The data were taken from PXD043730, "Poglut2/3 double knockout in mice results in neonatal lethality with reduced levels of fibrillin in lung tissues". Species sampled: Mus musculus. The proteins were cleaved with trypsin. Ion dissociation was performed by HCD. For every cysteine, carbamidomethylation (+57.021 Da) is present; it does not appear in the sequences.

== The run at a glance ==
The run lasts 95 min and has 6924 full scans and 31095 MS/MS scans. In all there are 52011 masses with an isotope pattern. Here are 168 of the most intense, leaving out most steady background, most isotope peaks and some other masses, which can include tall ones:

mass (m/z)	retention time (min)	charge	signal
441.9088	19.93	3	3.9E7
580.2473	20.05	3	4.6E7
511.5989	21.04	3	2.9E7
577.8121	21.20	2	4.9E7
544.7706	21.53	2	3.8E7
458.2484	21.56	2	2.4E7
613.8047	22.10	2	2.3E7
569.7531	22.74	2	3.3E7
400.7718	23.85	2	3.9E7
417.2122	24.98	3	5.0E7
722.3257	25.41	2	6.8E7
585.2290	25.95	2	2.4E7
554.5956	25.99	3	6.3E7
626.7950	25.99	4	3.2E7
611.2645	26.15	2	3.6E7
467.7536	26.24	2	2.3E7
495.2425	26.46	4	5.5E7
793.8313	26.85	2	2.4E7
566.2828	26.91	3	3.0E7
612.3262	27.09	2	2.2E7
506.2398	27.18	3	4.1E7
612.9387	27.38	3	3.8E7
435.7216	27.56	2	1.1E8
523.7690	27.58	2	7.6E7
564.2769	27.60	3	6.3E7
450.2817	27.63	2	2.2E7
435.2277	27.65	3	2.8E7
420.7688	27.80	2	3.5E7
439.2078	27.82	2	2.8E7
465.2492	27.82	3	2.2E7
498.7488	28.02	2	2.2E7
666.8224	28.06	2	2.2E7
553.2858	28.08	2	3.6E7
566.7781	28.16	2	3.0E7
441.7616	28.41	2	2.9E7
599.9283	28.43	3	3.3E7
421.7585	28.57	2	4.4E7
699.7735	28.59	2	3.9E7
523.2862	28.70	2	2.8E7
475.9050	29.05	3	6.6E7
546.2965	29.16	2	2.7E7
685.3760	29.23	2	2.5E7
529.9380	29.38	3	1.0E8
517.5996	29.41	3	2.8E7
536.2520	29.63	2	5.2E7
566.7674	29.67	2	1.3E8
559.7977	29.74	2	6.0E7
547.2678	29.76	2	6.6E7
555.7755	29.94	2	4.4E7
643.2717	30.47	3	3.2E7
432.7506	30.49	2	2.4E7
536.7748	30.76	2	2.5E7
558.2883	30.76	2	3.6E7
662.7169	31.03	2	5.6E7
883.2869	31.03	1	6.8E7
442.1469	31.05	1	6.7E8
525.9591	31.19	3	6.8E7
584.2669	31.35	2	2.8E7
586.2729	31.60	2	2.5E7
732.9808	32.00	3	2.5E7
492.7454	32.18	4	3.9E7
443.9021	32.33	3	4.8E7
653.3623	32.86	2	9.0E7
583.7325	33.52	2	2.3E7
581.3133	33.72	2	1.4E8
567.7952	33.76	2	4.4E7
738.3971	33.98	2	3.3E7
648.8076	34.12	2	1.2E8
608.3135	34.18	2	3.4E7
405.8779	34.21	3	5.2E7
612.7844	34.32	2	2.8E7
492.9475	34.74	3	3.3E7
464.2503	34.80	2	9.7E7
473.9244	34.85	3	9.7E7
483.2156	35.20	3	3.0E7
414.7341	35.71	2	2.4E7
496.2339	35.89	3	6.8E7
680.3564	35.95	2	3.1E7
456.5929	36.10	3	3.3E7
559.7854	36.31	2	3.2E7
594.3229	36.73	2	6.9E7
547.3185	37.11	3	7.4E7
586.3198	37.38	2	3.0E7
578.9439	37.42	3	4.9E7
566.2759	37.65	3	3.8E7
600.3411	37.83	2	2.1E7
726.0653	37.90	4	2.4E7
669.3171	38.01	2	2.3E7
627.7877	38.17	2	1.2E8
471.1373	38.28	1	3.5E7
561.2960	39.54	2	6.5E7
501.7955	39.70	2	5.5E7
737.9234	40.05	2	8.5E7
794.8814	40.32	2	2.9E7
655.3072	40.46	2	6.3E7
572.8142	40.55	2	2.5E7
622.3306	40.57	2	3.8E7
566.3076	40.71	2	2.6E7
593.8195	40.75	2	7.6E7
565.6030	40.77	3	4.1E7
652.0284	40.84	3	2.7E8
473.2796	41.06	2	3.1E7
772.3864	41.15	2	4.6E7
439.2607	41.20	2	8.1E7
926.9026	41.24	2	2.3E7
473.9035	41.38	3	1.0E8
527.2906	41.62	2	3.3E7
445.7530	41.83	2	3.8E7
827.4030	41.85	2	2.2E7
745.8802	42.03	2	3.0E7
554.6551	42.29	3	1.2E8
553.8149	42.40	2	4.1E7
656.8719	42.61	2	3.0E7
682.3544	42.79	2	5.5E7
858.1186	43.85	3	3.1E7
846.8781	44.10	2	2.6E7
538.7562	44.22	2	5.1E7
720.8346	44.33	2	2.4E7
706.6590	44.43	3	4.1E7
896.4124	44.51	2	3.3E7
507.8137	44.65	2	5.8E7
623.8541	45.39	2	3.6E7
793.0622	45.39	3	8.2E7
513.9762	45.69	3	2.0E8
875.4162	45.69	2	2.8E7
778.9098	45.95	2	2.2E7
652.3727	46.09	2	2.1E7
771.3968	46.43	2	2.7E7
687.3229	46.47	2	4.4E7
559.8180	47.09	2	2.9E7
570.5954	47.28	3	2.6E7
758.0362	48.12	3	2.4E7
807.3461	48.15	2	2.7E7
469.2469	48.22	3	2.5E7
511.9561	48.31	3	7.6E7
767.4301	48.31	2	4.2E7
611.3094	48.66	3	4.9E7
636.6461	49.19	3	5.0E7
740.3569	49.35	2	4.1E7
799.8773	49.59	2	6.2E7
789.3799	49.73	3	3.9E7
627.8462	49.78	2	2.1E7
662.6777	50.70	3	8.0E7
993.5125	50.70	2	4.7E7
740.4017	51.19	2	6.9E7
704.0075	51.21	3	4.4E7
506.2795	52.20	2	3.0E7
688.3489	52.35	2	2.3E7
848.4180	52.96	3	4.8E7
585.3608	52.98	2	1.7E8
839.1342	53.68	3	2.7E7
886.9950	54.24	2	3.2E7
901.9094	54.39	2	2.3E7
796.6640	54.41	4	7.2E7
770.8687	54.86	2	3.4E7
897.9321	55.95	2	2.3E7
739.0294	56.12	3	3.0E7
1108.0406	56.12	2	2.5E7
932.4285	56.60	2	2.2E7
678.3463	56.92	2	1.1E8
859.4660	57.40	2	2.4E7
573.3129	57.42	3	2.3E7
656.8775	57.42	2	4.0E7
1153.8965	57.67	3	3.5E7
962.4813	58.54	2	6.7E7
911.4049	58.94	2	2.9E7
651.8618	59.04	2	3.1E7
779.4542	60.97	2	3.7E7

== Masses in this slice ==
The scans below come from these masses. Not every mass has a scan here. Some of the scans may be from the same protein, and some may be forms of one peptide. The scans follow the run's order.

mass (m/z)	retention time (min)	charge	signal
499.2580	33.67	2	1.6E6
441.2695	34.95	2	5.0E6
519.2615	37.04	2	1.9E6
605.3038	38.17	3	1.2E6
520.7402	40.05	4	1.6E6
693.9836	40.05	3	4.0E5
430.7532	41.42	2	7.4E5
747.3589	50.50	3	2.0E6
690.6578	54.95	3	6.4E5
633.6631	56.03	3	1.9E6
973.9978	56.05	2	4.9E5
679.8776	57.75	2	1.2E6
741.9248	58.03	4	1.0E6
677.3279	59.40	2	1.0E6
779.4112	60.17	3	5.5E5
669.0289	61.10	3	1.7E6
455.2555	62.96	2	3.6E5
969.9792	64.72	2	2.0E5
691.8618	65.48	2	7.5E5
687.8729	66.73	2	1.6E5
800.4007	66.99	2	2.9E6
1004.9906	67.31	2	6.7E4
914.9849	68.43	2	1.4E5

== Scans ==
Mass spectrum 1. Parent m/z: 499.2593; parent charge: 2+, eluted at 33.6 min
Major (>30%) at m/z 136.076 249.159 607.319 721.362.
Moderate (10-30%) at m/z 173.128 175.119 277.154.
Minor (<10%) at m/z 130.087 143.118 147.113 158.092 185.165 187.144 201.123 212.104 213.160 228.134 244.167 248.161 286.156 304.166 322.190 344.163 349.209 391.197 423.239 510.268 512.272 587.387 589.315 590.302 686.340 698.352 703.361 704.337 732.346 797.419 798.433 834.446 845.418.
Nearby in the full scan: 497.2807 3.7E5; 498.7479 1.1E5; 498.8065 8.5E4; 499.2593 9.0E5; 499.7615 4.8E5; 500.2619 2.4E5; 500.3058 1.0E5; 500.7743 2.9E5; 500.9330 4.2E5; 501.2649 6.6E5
Possible sequences:
  YLNPSTFR [almost certain]
Source protein: Macrophage metalloelastase (Mmp12, P34960)
Assigned peaks: 136.076 = immonium Y | 249.159 = a2 | 607.319 = y5 | 721.362 = y6 | 277.154 = b2 | 175.119 = y1 | 834.446 = y7 | 510.268 = y4 | 704.337 = y6-NH3 | 228.134 = internal-LN | 391.197 = b3 | 589.315 = y5-H2O | 322.190 = y2 | 304.166 = y5++ | 212.104 = internal-NP | 703.361 = y6-H2O | 158.092 = y1-NH3 | 423.239 = y3

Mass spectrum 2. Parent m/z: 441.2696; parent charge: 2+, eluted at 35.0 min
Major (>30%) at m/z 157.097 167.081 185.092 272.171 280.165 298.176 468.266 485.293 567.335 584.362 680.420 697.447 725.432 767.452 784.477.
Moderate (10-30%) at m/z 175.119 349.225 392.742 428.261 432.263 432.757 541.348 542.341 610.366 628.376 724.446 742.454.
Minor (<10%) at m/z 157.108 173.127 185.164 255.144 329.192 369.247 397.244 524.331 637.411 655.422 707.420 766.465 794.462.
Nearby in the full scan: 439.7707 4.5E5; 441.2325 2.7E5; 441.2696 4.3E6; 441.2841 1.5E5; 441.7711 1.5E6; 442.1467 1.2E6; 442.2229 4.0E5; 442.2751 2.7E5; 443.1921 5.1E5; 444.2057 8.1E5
Possible sequences: no peptide assigned

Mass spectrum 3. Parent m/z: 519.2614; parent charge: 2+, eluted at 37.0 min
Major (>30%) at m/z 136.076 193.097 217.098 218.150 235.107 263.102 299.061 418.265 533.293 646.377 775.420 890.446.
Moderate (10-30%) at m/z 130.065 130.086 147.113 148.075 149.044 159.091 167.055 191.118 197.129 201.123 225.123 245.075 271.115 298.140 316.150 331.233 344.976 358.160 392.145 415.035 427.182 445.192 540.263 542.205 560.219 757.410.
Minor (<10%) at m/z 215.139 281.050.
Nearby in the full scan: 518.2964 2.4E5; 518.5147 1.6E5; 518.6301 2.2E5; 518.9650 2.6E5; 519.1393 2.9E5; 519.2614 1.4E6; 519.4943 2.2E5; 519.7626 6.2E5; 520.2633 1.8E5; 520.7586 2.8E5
Possible sequences: unassigned

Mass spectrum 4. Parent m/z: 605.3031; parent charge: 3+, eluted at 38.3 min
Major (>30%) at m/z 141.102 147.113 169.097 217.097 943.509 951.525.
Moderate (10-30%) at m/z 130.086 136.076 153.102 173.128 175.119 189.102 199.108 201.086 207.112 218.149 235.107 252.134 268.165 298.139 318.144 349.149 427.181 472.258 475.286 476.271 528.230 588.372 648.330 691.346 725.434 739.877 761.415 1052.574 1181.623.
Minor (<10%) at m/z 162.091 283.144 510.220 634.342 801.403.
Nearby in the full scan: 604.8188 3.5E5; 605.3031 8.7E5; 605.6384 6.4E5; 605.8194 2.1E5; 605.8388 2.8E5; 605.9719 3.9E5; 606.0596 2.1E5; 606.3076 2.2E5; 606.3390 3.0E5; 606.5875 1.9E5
Possible sequences:
  FSTPAEETPEHLGSALK [almost certain]
Source protein: Protein shisa-5 (Shisa5, Q9D7I0)
Assigned peaks: 169.097 = internal-PA | 951.525 = y9 | 141.102 = internal-PA-CO | 217.097 = b2-H2O | 147.113 = y1 | 475.286 = y5 | 207.112 = a2 | 318.144 = b3-H2O | 298.139 = internal-PAE | 130.086 = y1-NH3 | 588.372 = y6 | 1052.574 = y10 | 739.877 = y14++ | 235.107 = b2 | 725.434 = y7 | 199.108 = internal-TP | 427.181 = internal-PAEE | 528.230 = internal-PAEET | 1181.623 = y11 | 691.346 = y13++ | 201.086 = internal-AE | 476.271 = y9++

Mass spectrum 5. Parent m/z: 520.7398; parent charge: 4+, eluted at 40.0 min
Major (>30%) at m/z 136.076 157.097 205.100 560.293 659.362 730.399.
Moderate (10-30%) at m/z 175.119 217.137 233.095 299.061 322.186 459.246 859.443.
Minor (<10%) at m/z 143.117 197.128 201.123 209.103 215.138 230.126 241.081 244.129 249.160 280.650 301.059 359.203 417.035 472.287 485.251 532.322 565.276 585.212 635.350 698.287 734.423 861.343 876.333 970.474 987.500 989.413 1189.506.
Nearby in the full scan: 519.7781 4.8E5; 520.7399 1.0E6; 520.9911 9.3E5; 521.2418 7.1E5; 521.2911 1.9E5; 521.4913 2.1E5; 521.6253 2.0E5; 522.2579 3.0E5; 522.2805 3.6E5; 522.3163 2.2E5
Possible sequences:
  TMLTAHDCYQEAVTHFR [almost certain]
Source protein: Legumain (Lgmn, O89017)
Assigned peaks: 205.100 = a2 | 560.293 = y4 | 136.076 = immonium Y | 659.362 = y5 | 730.399 = y6 | 859.443 = y7 | 459.246 = y3 | 233.095 = b2 | 175.119 = y1 | 322.186 = y2 | 280.650 = y4++ | 209.103 = internal-AH | 215.138 = internal-LT | 987.500 = y8 | 970.474 = y8-NH3 | 197.128 = internal-LT-H2O | 485.251 = y8-H2O++ | 201.123 = internal-VT | 230.126 = y3++

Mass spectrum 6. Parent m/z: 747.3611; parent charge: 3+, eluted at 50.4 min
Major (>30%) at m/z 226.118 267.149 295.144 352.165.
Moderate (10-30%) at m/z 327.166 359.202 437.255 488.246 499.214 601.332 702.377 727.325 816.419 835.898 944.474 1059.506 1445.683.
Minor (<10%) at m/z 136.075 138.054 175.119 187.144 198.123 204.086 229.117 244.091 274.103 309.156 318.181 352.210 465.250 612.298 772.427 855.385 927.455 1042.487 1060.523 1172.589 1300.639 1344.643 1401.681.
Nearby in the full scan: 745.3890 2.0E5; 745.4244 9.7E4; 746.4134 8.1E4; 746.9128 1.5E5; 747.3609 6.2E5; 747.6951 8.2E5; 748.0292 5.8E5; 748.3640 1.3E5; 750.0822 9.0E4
Possible sequences: no confident match

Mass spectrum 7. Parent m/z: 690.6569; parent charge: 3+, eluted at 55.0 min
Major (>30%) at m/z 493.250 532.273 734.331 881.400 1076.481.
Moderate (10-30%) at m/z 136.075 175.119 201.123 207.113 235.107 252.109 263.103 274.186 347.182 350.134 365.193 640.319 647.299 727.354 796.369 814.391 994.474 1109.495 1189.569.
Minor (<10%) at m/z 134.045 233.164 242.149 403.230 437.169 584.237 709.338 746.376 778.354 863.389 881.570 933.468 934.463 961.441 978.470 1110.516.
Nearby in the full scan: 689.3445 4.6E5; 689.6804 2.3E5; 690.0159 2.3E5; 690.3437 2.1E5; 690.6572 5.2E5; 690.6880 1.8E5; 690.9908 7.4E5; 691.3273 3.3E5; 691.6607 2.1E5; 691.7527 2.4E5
Possible sequences:
  HNIQFSSFDIFSDEEVR [almost certain]
Source protein: Glutaredoxin-3 (Glrx3, Q9CQM9)
Assigned peaks: 881.400 = y7 | 734.331 = y6 | 1076.481 = b9 | 532.273 = y4 | 493.250 = b4 | 647.299 = y5 | 274.186 = y2 | 994.474 = y8 | 640.319 = b5 | 263.103 = internal-FD | 252.109 = b2 | 175.119 = y1 | 365.193 = b3 | 207.113 = internal-FS-CO | 796.369 = b7-H2O | 235.107 = internal-FS | 350.134 = internal-SFD | 727.354 = b6 | 1189.569 = b10 | 347.182 = b3-H2O | 814.391 = b7 | 709.338 = b6-H2O | 863.389 = y7-H2O | 403.230 = y3 | 242.149 = internal-IQ | 437.169 = internal-SSFD | 961.441 = b8

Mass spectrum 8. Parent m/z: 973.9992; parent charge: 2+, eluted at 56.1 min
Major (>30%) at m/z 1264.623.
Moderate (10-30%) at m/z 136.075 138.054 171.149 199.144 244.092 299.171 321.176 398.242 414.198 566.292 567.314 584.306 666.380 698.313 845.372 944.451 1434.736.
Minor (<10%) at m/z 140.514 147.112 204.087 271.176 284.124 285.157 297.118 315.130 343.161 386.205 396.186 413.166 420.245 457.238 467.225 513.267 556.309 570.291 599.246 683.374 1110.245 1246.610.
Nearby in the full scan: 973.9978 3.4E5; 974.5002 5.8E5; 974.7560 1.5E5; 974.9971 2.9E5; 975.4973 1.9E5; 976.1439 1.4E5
Possible sequences:
  VVADGAGLPGEEWVFVSSK [almost certain]
Source protein: GDP-L-fucose synthase (Gfus, P23591)
Assigned peaks: 1264.623 = y11 | 171.149 = a2 | 199.144 = b2 | 567.314 = y5 | 321.176 = y3 | 698.313 = internal-PGEEWV | 1434.736 = y13 | 244.092 = internal-ADG | 666.380 = y6 | 299.171 = internal-GAGL | 599.246 = internal-PGEEW | 315.130 = internal-ADGA | 284.124 = internal-PGE | 570.291 = b7 | 343.161 = internal-VADG | 413.166 = internal-PGEE | 1246.610 = y11-H2O | 683.374 = b8 | 420.245 = y4 | 513.267 = b6 | 147.112 = y1

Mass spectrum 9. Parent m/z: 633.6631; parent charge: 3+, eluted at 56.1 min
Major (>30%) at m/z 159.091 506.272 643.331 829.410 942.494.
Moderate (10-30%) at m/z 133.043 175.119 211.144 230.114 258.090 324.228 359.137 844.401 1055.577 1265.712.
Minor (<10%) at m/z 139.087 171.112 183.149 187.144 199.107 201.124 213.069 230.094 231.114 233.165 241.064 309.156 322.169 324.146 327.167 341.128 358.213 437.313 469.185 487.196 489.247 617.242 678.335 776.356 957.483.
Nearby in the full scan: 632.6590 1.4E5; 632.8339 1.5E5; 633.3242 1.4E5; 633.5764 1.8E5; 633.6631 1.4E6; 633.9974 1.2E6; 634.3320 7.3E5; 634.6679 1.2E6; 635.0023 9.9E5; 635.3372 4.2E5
Possible sequences:
  CPTQFPLILWHPYAR [almost certain]
Source protein: Protein Niban 2 (Niban2, Q8R1F1)
Assigned peaks: 506.272 = y4 | 643.331 = y5 | 829.410 = y6 | 942.494 = y7 | 159.091 = immonium W | 211.144 = internal-PL | 324.228 = internal-PLI | 1055.577 = y8 | 359.137 = b3 | 230.114 = internal-TQ | 1265.712 = y10 | 133.043 = a1 | 844.401 = b7 | 175.119 = y1 | 258.090 = b2 | 183.149 = internal-PL-CO | 957.483 = b8 | 341.128 = b3-H2O | 487.196 = b4 | 327.167 = internal-PTQ | 489.247 = y4-NH3 | 322.169 = y5++ | 437.313 = internal-PLIL | 324.146 = internal-WH | 199.107 = internal-PT | 617.242 = b5-NH3 | 230.094 = a2 | 309.156 = internal-PTQ-H2O | 469.185 = b4-H2O | 358.213 = internal-FPL | 171.112 = internal-PT-CO

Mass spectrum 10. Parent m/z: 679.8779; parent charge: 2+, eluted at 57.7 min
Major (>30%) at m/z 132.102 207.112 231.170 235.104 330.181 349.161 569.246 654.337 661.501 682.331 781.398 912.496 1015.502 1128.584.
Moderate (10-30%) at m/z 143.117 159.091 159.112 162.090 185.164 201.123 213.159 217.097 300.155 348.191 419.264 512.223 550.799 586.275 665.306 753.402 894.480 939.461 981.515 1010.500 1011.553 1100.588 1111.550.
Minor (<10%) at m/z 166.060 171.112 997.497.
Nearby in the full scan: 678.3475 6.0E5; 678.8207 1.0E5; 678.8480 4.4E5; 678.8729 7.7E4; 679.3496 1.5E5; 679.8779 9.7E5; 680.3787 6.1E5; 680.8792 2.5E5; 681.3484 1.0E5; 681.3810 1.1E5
Possible sequences:
  FSLVPHNYGLVL [almost certain]
Source protein: Protein Niban 2 (Niban2, Q8R1F1)
Assigned peaks: 682.331 = internal-PHNYGL | 330.181 = b3-H2O | 1128.584 = b10 | 231.170 = y2 | 1015.502 = b9 | 912.496 = y8 | 207.112 = a2 | 235.104 = b2 | 132.102 = y1 | 349.161 = internal-PHN | 569.246 = internal-PHNYG | 217.097 = b2-H2O | 1100.588 = a10 | 201.123 = internal-SL | 348.191 = b3 | 1111.550 = b10-NH3 | 213.159 = y2-H2O | 1011.553 = y9 | 512.223 = internal-PHNY | 143.117 = internal-GL-CO | 997.497 = b9-H2O | 171.112 = internal-GL

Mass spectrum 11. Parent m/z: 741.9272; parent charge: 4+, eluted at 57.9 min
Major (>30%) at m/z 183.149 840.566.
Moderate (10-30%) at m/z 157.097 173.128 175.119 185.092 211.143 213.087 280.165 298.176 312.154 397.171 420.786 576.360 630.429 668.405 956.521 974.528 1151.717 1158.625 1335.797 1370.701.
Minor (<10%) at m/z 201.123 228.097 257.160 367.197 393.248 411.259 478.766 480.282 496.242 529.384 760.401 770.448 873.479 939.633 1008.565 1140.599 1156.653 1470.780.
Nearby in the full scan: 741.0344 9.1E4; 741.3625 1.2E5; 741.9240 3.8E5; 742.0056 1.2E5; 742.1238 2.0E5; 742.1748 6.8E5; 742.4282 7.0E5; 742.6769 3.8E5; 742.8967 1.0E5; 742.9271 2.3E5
Possible sequences:
  ASSPISLPPVTHLDLTPSPDVPLTILKR [highly likely]
Source protein: Legumain (Lgmn, O89017)
Assigned peaks: 840.566 = y7 | 183.149 = internal-PI-CO | 213.087 = internal-PD | 420.786 = y7++ | 630.429 = y5 | 1151.717 = y10 | 298.176 = internal-SPI | 211.143 = internal-PI | 280.165 = internal-SPI-H2O | 185.092 = internal-SP | 576.360 = y10++ | 1335.797 = y12 | 173.128 = internal-IS-CO | 397.171 = internal-PSPD | 312.154 = internal-PDV | 157.097 = internal-SP-CO | 668.405 = y12++ | 175.119 = y1 | 201.123 = internal-IS | 228.097 = b3-H2O | 939.633 = y8 | 529.384 = y4 | 411.259 = internal-PISL | 770.448 = y21+++ | 496.242 = internal-PSPDV

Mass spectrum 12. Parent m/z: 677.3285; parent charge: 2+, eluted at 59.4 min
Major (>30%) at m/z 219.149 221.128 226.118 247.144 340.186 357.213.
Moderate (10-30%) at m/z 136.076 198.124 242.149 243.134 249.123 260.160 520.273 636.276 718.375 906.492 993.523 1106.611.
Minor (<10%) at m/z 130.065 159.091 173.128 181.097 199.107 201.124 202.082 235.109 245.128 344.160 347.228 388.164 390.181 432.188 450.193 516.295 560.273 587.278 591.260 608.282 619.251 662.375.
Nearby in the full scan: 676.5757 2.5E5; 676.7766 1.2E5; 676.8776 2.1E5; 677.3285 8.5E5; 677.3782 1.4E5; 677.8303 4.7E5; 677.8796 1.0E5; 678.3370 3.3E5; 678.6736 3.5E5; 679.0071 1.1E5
Possible sequences:
  TFSNWPTYPQL [almost certain]
Source protein: Glutaredoxin-3 (Glrx3, Q9CQM9)
Assigned peaks: 357.213 = y3 | 226.118 = internal-PQ | 221.128 = a2 | 340.186 = y3-NH3 | 136.076 = immonium Y | 242.149 = y2-H2O | 243.134 = y2-NH3 | 249.123 = b2 | 520.273 = y4 | 718.375 = y6 | 260.160 = y2 | 636.276 = b5 | 198.124 = internal-PQ-CO | 159.091 = immonium W | 181.097 = internal-PT-H2O | 619.251 = b5-NH3 | 608.282 = a5 | 432.188 = b4-H2O | 587.278 = internal-PTYPQ | 202.082 = internal-SN | 388.164 = internal-SNW | 235.109 = internal-FS | 199.107 = internal-PT | 450.193 = b4

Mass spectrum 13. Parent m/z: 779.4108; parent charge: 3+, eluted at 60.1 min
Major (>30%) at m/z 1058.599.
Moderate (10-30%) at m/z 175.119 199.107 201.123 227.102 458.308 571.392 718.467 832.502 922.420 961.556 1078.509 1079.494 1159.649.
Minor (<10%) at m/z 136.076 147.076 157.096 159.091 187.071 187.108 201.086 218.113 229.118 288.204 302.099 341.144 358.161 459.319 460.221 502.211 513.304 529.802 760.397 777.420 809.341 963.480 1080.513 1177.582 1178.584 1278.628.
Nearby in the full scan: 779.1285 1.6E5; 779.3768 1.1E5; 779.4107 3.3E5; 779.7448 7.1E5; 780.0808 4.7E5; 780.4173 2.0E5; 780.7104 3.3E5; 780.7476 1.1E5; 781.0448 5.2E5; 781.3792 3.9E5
Possible sequences:
  GVLKDYTGEDVTPENFLAVLR [almost certain]
Source protein: Legumain (Lgmn, O89017)
Assigned peaks: 1058.599 = y9 | 1078.509 = b10 | 832.502 = y7 | 571.392 = y5 | 1159.649 = y10 | 227.102 = internal-PE | 201.123 = internal-VT | 961.556 = y8 | 458.308 = y4 | 199.107 = internal-TP | 175.119 = y1 | 718.467 = y6 | 777.420 = b7 | 288.204 = y2 | 341.144 = internal-PEN | 1278.628 = b12 | 157.096 = b2 | 136.076 = immonium Y | 760.397 = b7-NH3 | 1178.584 = b11 isotope | 529.802 = y9++ | 302.099 = internal-GED | 187.071 = internal-GE | 513.304 = b5 | 1177.582 = b11 | 963.480 = b9

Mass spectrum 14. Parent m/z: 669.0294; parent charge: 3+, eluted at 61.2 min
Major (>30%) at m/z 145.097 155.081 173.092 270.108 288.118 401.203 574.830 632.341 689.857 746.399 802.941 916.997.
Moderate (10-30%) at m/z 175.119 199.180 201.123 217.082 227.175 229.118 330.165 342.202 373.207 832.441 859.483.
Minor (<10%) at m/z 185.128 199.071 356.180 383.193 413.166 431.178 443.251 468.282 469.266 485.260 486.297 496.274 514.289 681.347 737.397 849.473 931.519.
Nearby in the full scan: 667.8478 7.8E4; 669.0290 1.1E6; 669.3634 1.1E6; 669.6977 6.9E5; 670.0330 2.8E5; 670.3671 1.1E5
Possible sequences:
  ATDLLLDDSLVSLFGNRR [almost certain]
Source protein: Peroxiredoxin-5, mitochondrial (Prdx5, P99029)
Assigned peaks: 746.399 = y13++ | 288.118 = b3 | 270.108 = b3-H2O | 802.941 = y14++ | 632.341 = y11++ | 574.830 = y10++ | 916.997 = y16++ | 689.857 = y12++ | 401.203 = b4 | 145.097 = a2 | 155.081 = b2-H2O | 173.092 = b2 | 373.207 = y6-NH3++ | 201.123 = internal-SL | 859.483 = y15++ | 832.441 = y7-NH3 | 229.118 = internal-DL | 175.119 = y1 | 330.165 = internal-TDL | 342.202 = internal-DLL | 227.175 = internal-LL | 217.082 = internal-TD | 199.180 = internal-LL-CO | 514.289 = b5 | 496.274 = b5-H2O | 383.193 = b4-H2O | 485.260 = y4-NH3 | 443.251 = internal-TDLL | 431.178 = internal-LDDS | 681.347 = y12-NH3++ | 737.397 = y13-H2O++ | 199.071 = internal-TD-H2O | 849.473 = y7

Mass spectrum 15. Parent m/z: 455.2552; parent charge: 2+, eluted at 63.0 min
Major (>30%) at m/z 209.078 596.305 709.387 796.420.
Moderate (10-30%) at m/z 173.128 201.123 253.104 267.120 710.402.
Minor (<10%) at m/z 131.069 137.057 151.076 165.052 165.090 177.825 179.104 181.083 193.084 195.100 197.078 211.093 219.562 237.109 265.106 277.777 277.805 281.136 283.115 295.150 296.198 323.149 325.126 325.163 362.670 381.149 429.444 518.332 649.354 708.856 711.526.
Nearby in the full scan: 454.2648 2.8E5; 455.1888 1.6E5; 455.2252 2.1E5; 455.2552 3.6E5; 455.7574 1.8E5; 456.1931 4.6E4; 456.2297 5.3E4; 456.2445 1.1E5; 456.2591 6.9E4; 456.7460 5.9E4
Possible sequences:
  ISLQYTGK [highly likely]
Source protein: Titin (Ttn, A2ASS6)
Assigned peaks: 796.420 = y7 | 596.305 = y5 | 709.387 = y6 | 173.128 = a2 | 201.123 = b2 | 296.198 = b3-H2O

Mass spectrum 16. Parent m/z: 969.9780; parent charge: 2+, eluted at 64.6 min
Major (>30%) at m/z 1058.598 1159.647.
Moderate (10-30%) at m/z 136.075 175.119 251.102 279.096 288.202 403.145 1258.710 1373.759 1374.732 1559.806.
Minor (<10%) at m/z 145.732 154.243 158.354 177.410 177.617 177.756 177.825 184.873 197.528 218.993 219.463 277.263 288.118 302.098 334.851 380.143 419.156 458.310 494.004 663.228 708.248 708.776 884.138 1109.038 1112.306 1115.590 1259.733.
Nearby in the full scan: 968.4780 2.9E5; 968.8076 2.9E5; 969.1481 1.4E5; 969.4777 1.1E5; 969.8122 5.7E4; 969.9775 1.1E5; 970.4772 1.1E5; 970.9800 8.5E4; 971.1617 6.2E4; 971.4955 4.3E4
Compared with scan 13, this peptide measures about 397.27 Da lighter. Recurring here: that scan's y1, y2, y4, y9 and y10. Shifted by that mass: that scan's b7 to 380.143 (b3 here).
Possible sequences:
  DYTGEDVTPENFLAVLR [almost certain]
Source protein: Legumain (Lgmn, O89017)
Assigned peaks: 1058.598 = y9 | 1159.647 = y10 | 136.075 = immonium Y | 403.145 = internal-TGED | 1373.759 = y12 | 1559.806 = y14 | 251.102 = a2 | 279.096 = b2 | 288.202 = y2 | 1258.710 = y11 | 175.119 = y1 | 302.098 = internal-GED | 663.228 = b6-H2O | 458.310 = y4 | 380.143 = b3 | 419.156 = b4-H2O | 288.118 = internal-TGE

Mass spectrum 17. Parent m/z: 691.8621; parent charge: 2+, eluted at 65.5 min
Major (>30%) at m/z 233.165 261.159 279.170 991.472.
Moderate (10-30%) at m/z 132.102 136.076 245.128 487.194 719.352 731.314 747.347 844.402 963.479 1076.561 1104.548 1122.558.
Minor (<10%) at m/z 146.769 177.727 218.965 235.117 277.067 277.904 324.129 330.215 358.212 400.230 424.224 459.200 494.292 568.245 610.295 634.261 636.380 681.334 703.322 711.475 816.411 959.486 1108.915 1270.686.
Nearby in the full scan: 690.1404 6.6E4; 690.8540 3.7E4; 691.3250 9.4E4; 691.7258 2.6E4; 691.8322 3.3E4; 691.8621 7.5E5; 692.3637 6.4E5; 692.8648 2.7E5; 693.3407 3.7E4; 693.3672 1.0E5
Possible sequences:
  LFYADHPFIFL [almost certain]
Source protein: Serpin H1 (Serpinh1, P19324)
Assigned peaks: 233.165 = a2 | 279.170 = y2 | 261.159 = b2 | 991.472 = b8 | 747.347 = b6 | 844.402 = b7 | 136.076 = immonium Y | 132.102 = y1 | 487.194 = internal-YADH | 1122.558 = y9 | 245.128 = internal-PF | 1104.548 = b9 | 1076.561 = a9 | 719.352 = a6 | 358.212 = internal-PFI | 324.129 = internal-ADH | 636.380 = y5 | 424.224 = b3 | 959.486 = y8 | 610.295 = b5 | 235.117 = internal-HP

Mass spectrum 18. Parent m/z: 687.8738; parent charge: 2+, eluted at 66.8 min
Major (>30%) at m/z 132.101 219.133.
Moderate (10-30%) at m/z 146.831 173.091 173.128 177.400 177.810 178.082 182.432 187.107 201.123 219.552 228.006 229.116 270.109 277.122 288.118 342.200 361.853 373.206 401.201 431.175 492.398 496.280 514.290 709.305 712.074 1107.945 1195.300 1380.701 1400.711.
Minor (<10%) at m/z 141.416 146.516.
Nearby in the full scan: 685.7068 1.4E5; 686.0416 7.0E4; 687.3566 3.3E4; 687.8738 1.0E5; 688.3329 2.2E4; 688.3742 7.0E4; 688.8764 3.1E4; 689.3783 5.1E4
Compared with scan 14, the neutral mass is about 630.33 Da lighter. Shared peaks include scan 14's b2, b3, b4 and b5. Shifted by that mass: that scan's y7 to 219.133 (y2 here).
Possible sequences:
  ATDLLLDDSLVSL [almost certain]
Source protein: Peroxiredoxin-5, mitochondrial (Prdx5, P99029)
Assigned peaks: 219.133 = y2 | 132.101 = y1 | 201.123 = y2-H2O | 431.175 = internal-LDDS | 288.118 = b3 | 514.290 = b5 | 401.201 = b4 | 187.107 = internal-VS | 270.109 = b3-H2O | 342.200 = internal-DLL | 373.206 = a4 | 229.116 = internal-DL | 173.091 = b2

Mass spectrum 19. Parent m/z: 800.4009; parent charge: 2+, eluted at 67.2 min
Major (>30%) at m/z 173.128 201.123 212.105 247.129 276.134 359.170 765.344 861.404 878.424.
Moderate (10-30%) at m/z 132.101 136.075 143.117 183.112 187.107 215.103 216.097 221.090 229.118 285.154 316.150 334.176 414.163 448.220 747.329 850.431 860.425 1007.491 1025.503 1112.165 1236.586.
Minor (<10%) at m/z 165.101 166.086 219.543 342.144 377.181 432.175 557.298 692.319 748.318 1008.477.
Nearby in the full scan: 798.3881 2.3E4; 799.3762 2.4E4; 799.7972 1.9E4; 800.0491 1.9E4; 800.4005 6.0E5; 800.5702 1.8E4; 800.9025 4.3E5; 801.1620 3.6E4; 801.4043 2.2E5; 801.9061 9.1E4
Possible sequences:
  YGINTTDIFQTVDL [almost certain]
Source protein: Transgelin-2 (Tagln2, Q9WVA4)
Assigned peaks: 247.129 = y2 | 201.123 = internal-TV | 173.128 = internal-TV-CO | 276.134 = internal-FQ | 878.424 = b8 | 359.170 = internal-FQT-H2O | 861.404 = b8-NH3 | 765.344 = b7 | 132.101 = y1 | 136.075 = immonium Y | 316.150 = internal-TVD | 448.220 = b4 | 334.176 = b3 | 187.107 = internal-VD-CO | 221.090 = b2 | 229.118 = y2-H2O | 860.425 = b8-H2O | 747.329 = b7-H2O | 1007.491 = b9-H2O | 215.103 = internal-VD | 183.112 = internal-TV-H2O | 1236.586 = b11-H2O | 216.097 = internal-NT | 1025.503 = b9 | 850.431 = a8 | 285.154 = internal-GIN | 377.181 = internal-FQT | 748.318 = b7-NH3 | 557.298 = y5-H2O | 432.175 = internal-NTTD | 1008.477 = b9-NH3

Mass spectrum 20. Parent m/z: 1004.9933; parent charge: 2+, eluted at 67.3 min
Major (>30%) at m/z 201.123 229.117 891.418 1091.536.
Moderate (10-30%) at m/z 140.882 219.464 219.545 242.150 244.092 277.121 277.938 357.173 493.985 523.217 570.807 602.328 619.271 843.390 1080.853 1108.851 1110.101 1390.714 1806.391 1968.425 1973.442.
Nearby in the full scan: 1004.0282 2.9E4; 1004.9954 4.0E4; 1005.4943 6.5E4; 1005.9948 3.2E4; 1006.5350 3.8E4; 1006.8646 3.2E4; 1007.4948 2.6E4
Possible sequences:
  DIQDFWISLPGTLCSEK [highly likely]
Source protein: Glypican-1 (Gpc1, Q9QZF2)
Assigned peaks: 891.418 = y8 | 229.117 = b2 | 201.123 = a2 | 1091.536 = y10 | 244.092 = internal-QD | 619.271 = b5 | 523.217 = y4 | 357.173 = b3 | 242.150 = internal-IQ

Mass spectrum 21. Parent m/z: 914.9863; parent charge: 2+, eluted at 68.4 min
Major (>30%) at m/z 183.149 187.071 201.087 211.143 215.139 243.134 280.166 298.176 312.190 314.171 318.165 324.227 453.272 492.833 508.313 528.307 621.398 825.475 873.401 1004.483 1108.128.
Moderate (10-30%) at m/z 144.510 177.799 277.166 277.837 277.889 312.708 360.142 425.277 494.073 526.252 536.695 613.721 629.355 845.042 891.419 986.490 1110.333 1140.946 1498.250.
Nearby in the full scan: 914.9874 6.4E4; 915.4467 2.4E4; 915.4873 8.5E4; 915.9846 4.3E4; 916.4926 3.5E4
Possible sequences:
  AELATEEFLPVTPILEG [highly likely]
Source protein: 26S proteasome non-ATPase regulatory subunit 2 (Psmd2, Q8VDM4)
Assigned peaks: 825.475 = y8 | 528.307 = y5 | 187.071 = y2-H2O | 298.176 = internal-PVT | 873.401 = b8-H2O | 324.227 = internal-PIL | 508.313 = internal-PVTPI | 318.165 = y3 | 621.398 = internal-PVTPIL | 280.166 = internal-PVT-H2O | 314.171 = b3 | 453.272 = internal-PILE | 201.087 = b2 | 1004.483 = b9 | 312.190 = internal-TPI | 360.142 = internal-TEE | 891.419 = b8 | 425.277 = internal-TPIL | 629.355 = y6 | 986.490 = b9-H2O

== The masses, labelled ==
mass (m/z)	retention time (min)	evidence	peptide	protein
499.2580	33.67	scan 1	YLNPSTFR	Mmp12
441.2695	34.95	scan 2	unlabelled	-
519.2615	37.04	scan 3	unlabelled	-
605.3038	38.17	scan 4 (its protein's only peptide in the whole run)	FSTPAEETPEHLGSALK	Shisa5 (rests on one peptide)
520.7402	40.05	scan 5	TMLTAHDCYQEAVTHFR	Lgmn
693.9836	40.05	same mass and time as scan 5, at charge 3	TMLTAHDCYQEAVTHFR	Lgmn
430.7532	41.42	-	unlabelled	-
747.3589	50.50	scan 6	unlabelled	-
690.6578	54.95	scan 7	HNIQFSSFDIFSDEEVR	Glrx3
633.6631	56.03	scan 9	CPTQFPLILWHPYAR	Niban2
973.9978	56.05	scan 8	VVADGAGLPGEEWVFVSSK	Gfus
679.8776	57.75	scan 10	FSLVPHNYGLVL	Niban2
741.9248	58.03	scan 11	ASSPISLPPVTHLDLTPSPDVPLTILKR	Lgmn
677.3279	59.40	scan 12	TFSNWPTYPQL	Glrx3
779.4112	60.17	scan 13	GVLKDYTGEDVTPENFLAVLR	Lgmn
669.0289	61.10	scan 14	ATDLLLDDSLVSLFGNRR	Prdx5
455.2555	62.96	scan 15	ISLQYTGK	Ttn
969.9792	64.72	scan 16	DYTGEDVTPENFLAVLR	Lgmn
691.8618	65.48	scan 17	LFYADHPFIFL	Serpinh1
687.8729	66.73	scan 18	ATDLLLDDSLVSL	Prdx5
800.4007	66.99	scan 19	YGINTTDIFQTVDL	Tagln2
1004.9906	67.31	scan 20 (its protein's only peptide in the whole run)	DIQDFWISLPGTLCSEK	Gpc1 (rests on one peptide)
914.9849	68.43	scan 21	AELATEEFLPVTPILEG	Psmd2

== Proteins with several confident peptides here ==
- Scans 5, 11, 13 and 16: 4 peptides of Legumain (Lgmn, O89017). These scans cover residues 100-120, 292-319 and 373-389 of its 435 residues.
- Scans 7 and 12: 2 peptides of Glutaredoxin-3 (Glrx3, Q9CQM9). These scans cover residues 174-190 and 297-307 of its 337 residues.
- Scans 9 and 10: 2 peptides of Protein Niban 2 (Niban2, Q8R1F1). These scans cover residues 89-100 and 154-168 of its 749 residues.
- Scans 14 and 18: 2 peptides of Peroxiredoxin-5, mitochondrial (Prdx5, P99029). These scans cover residues 156-173 of its 210 residues.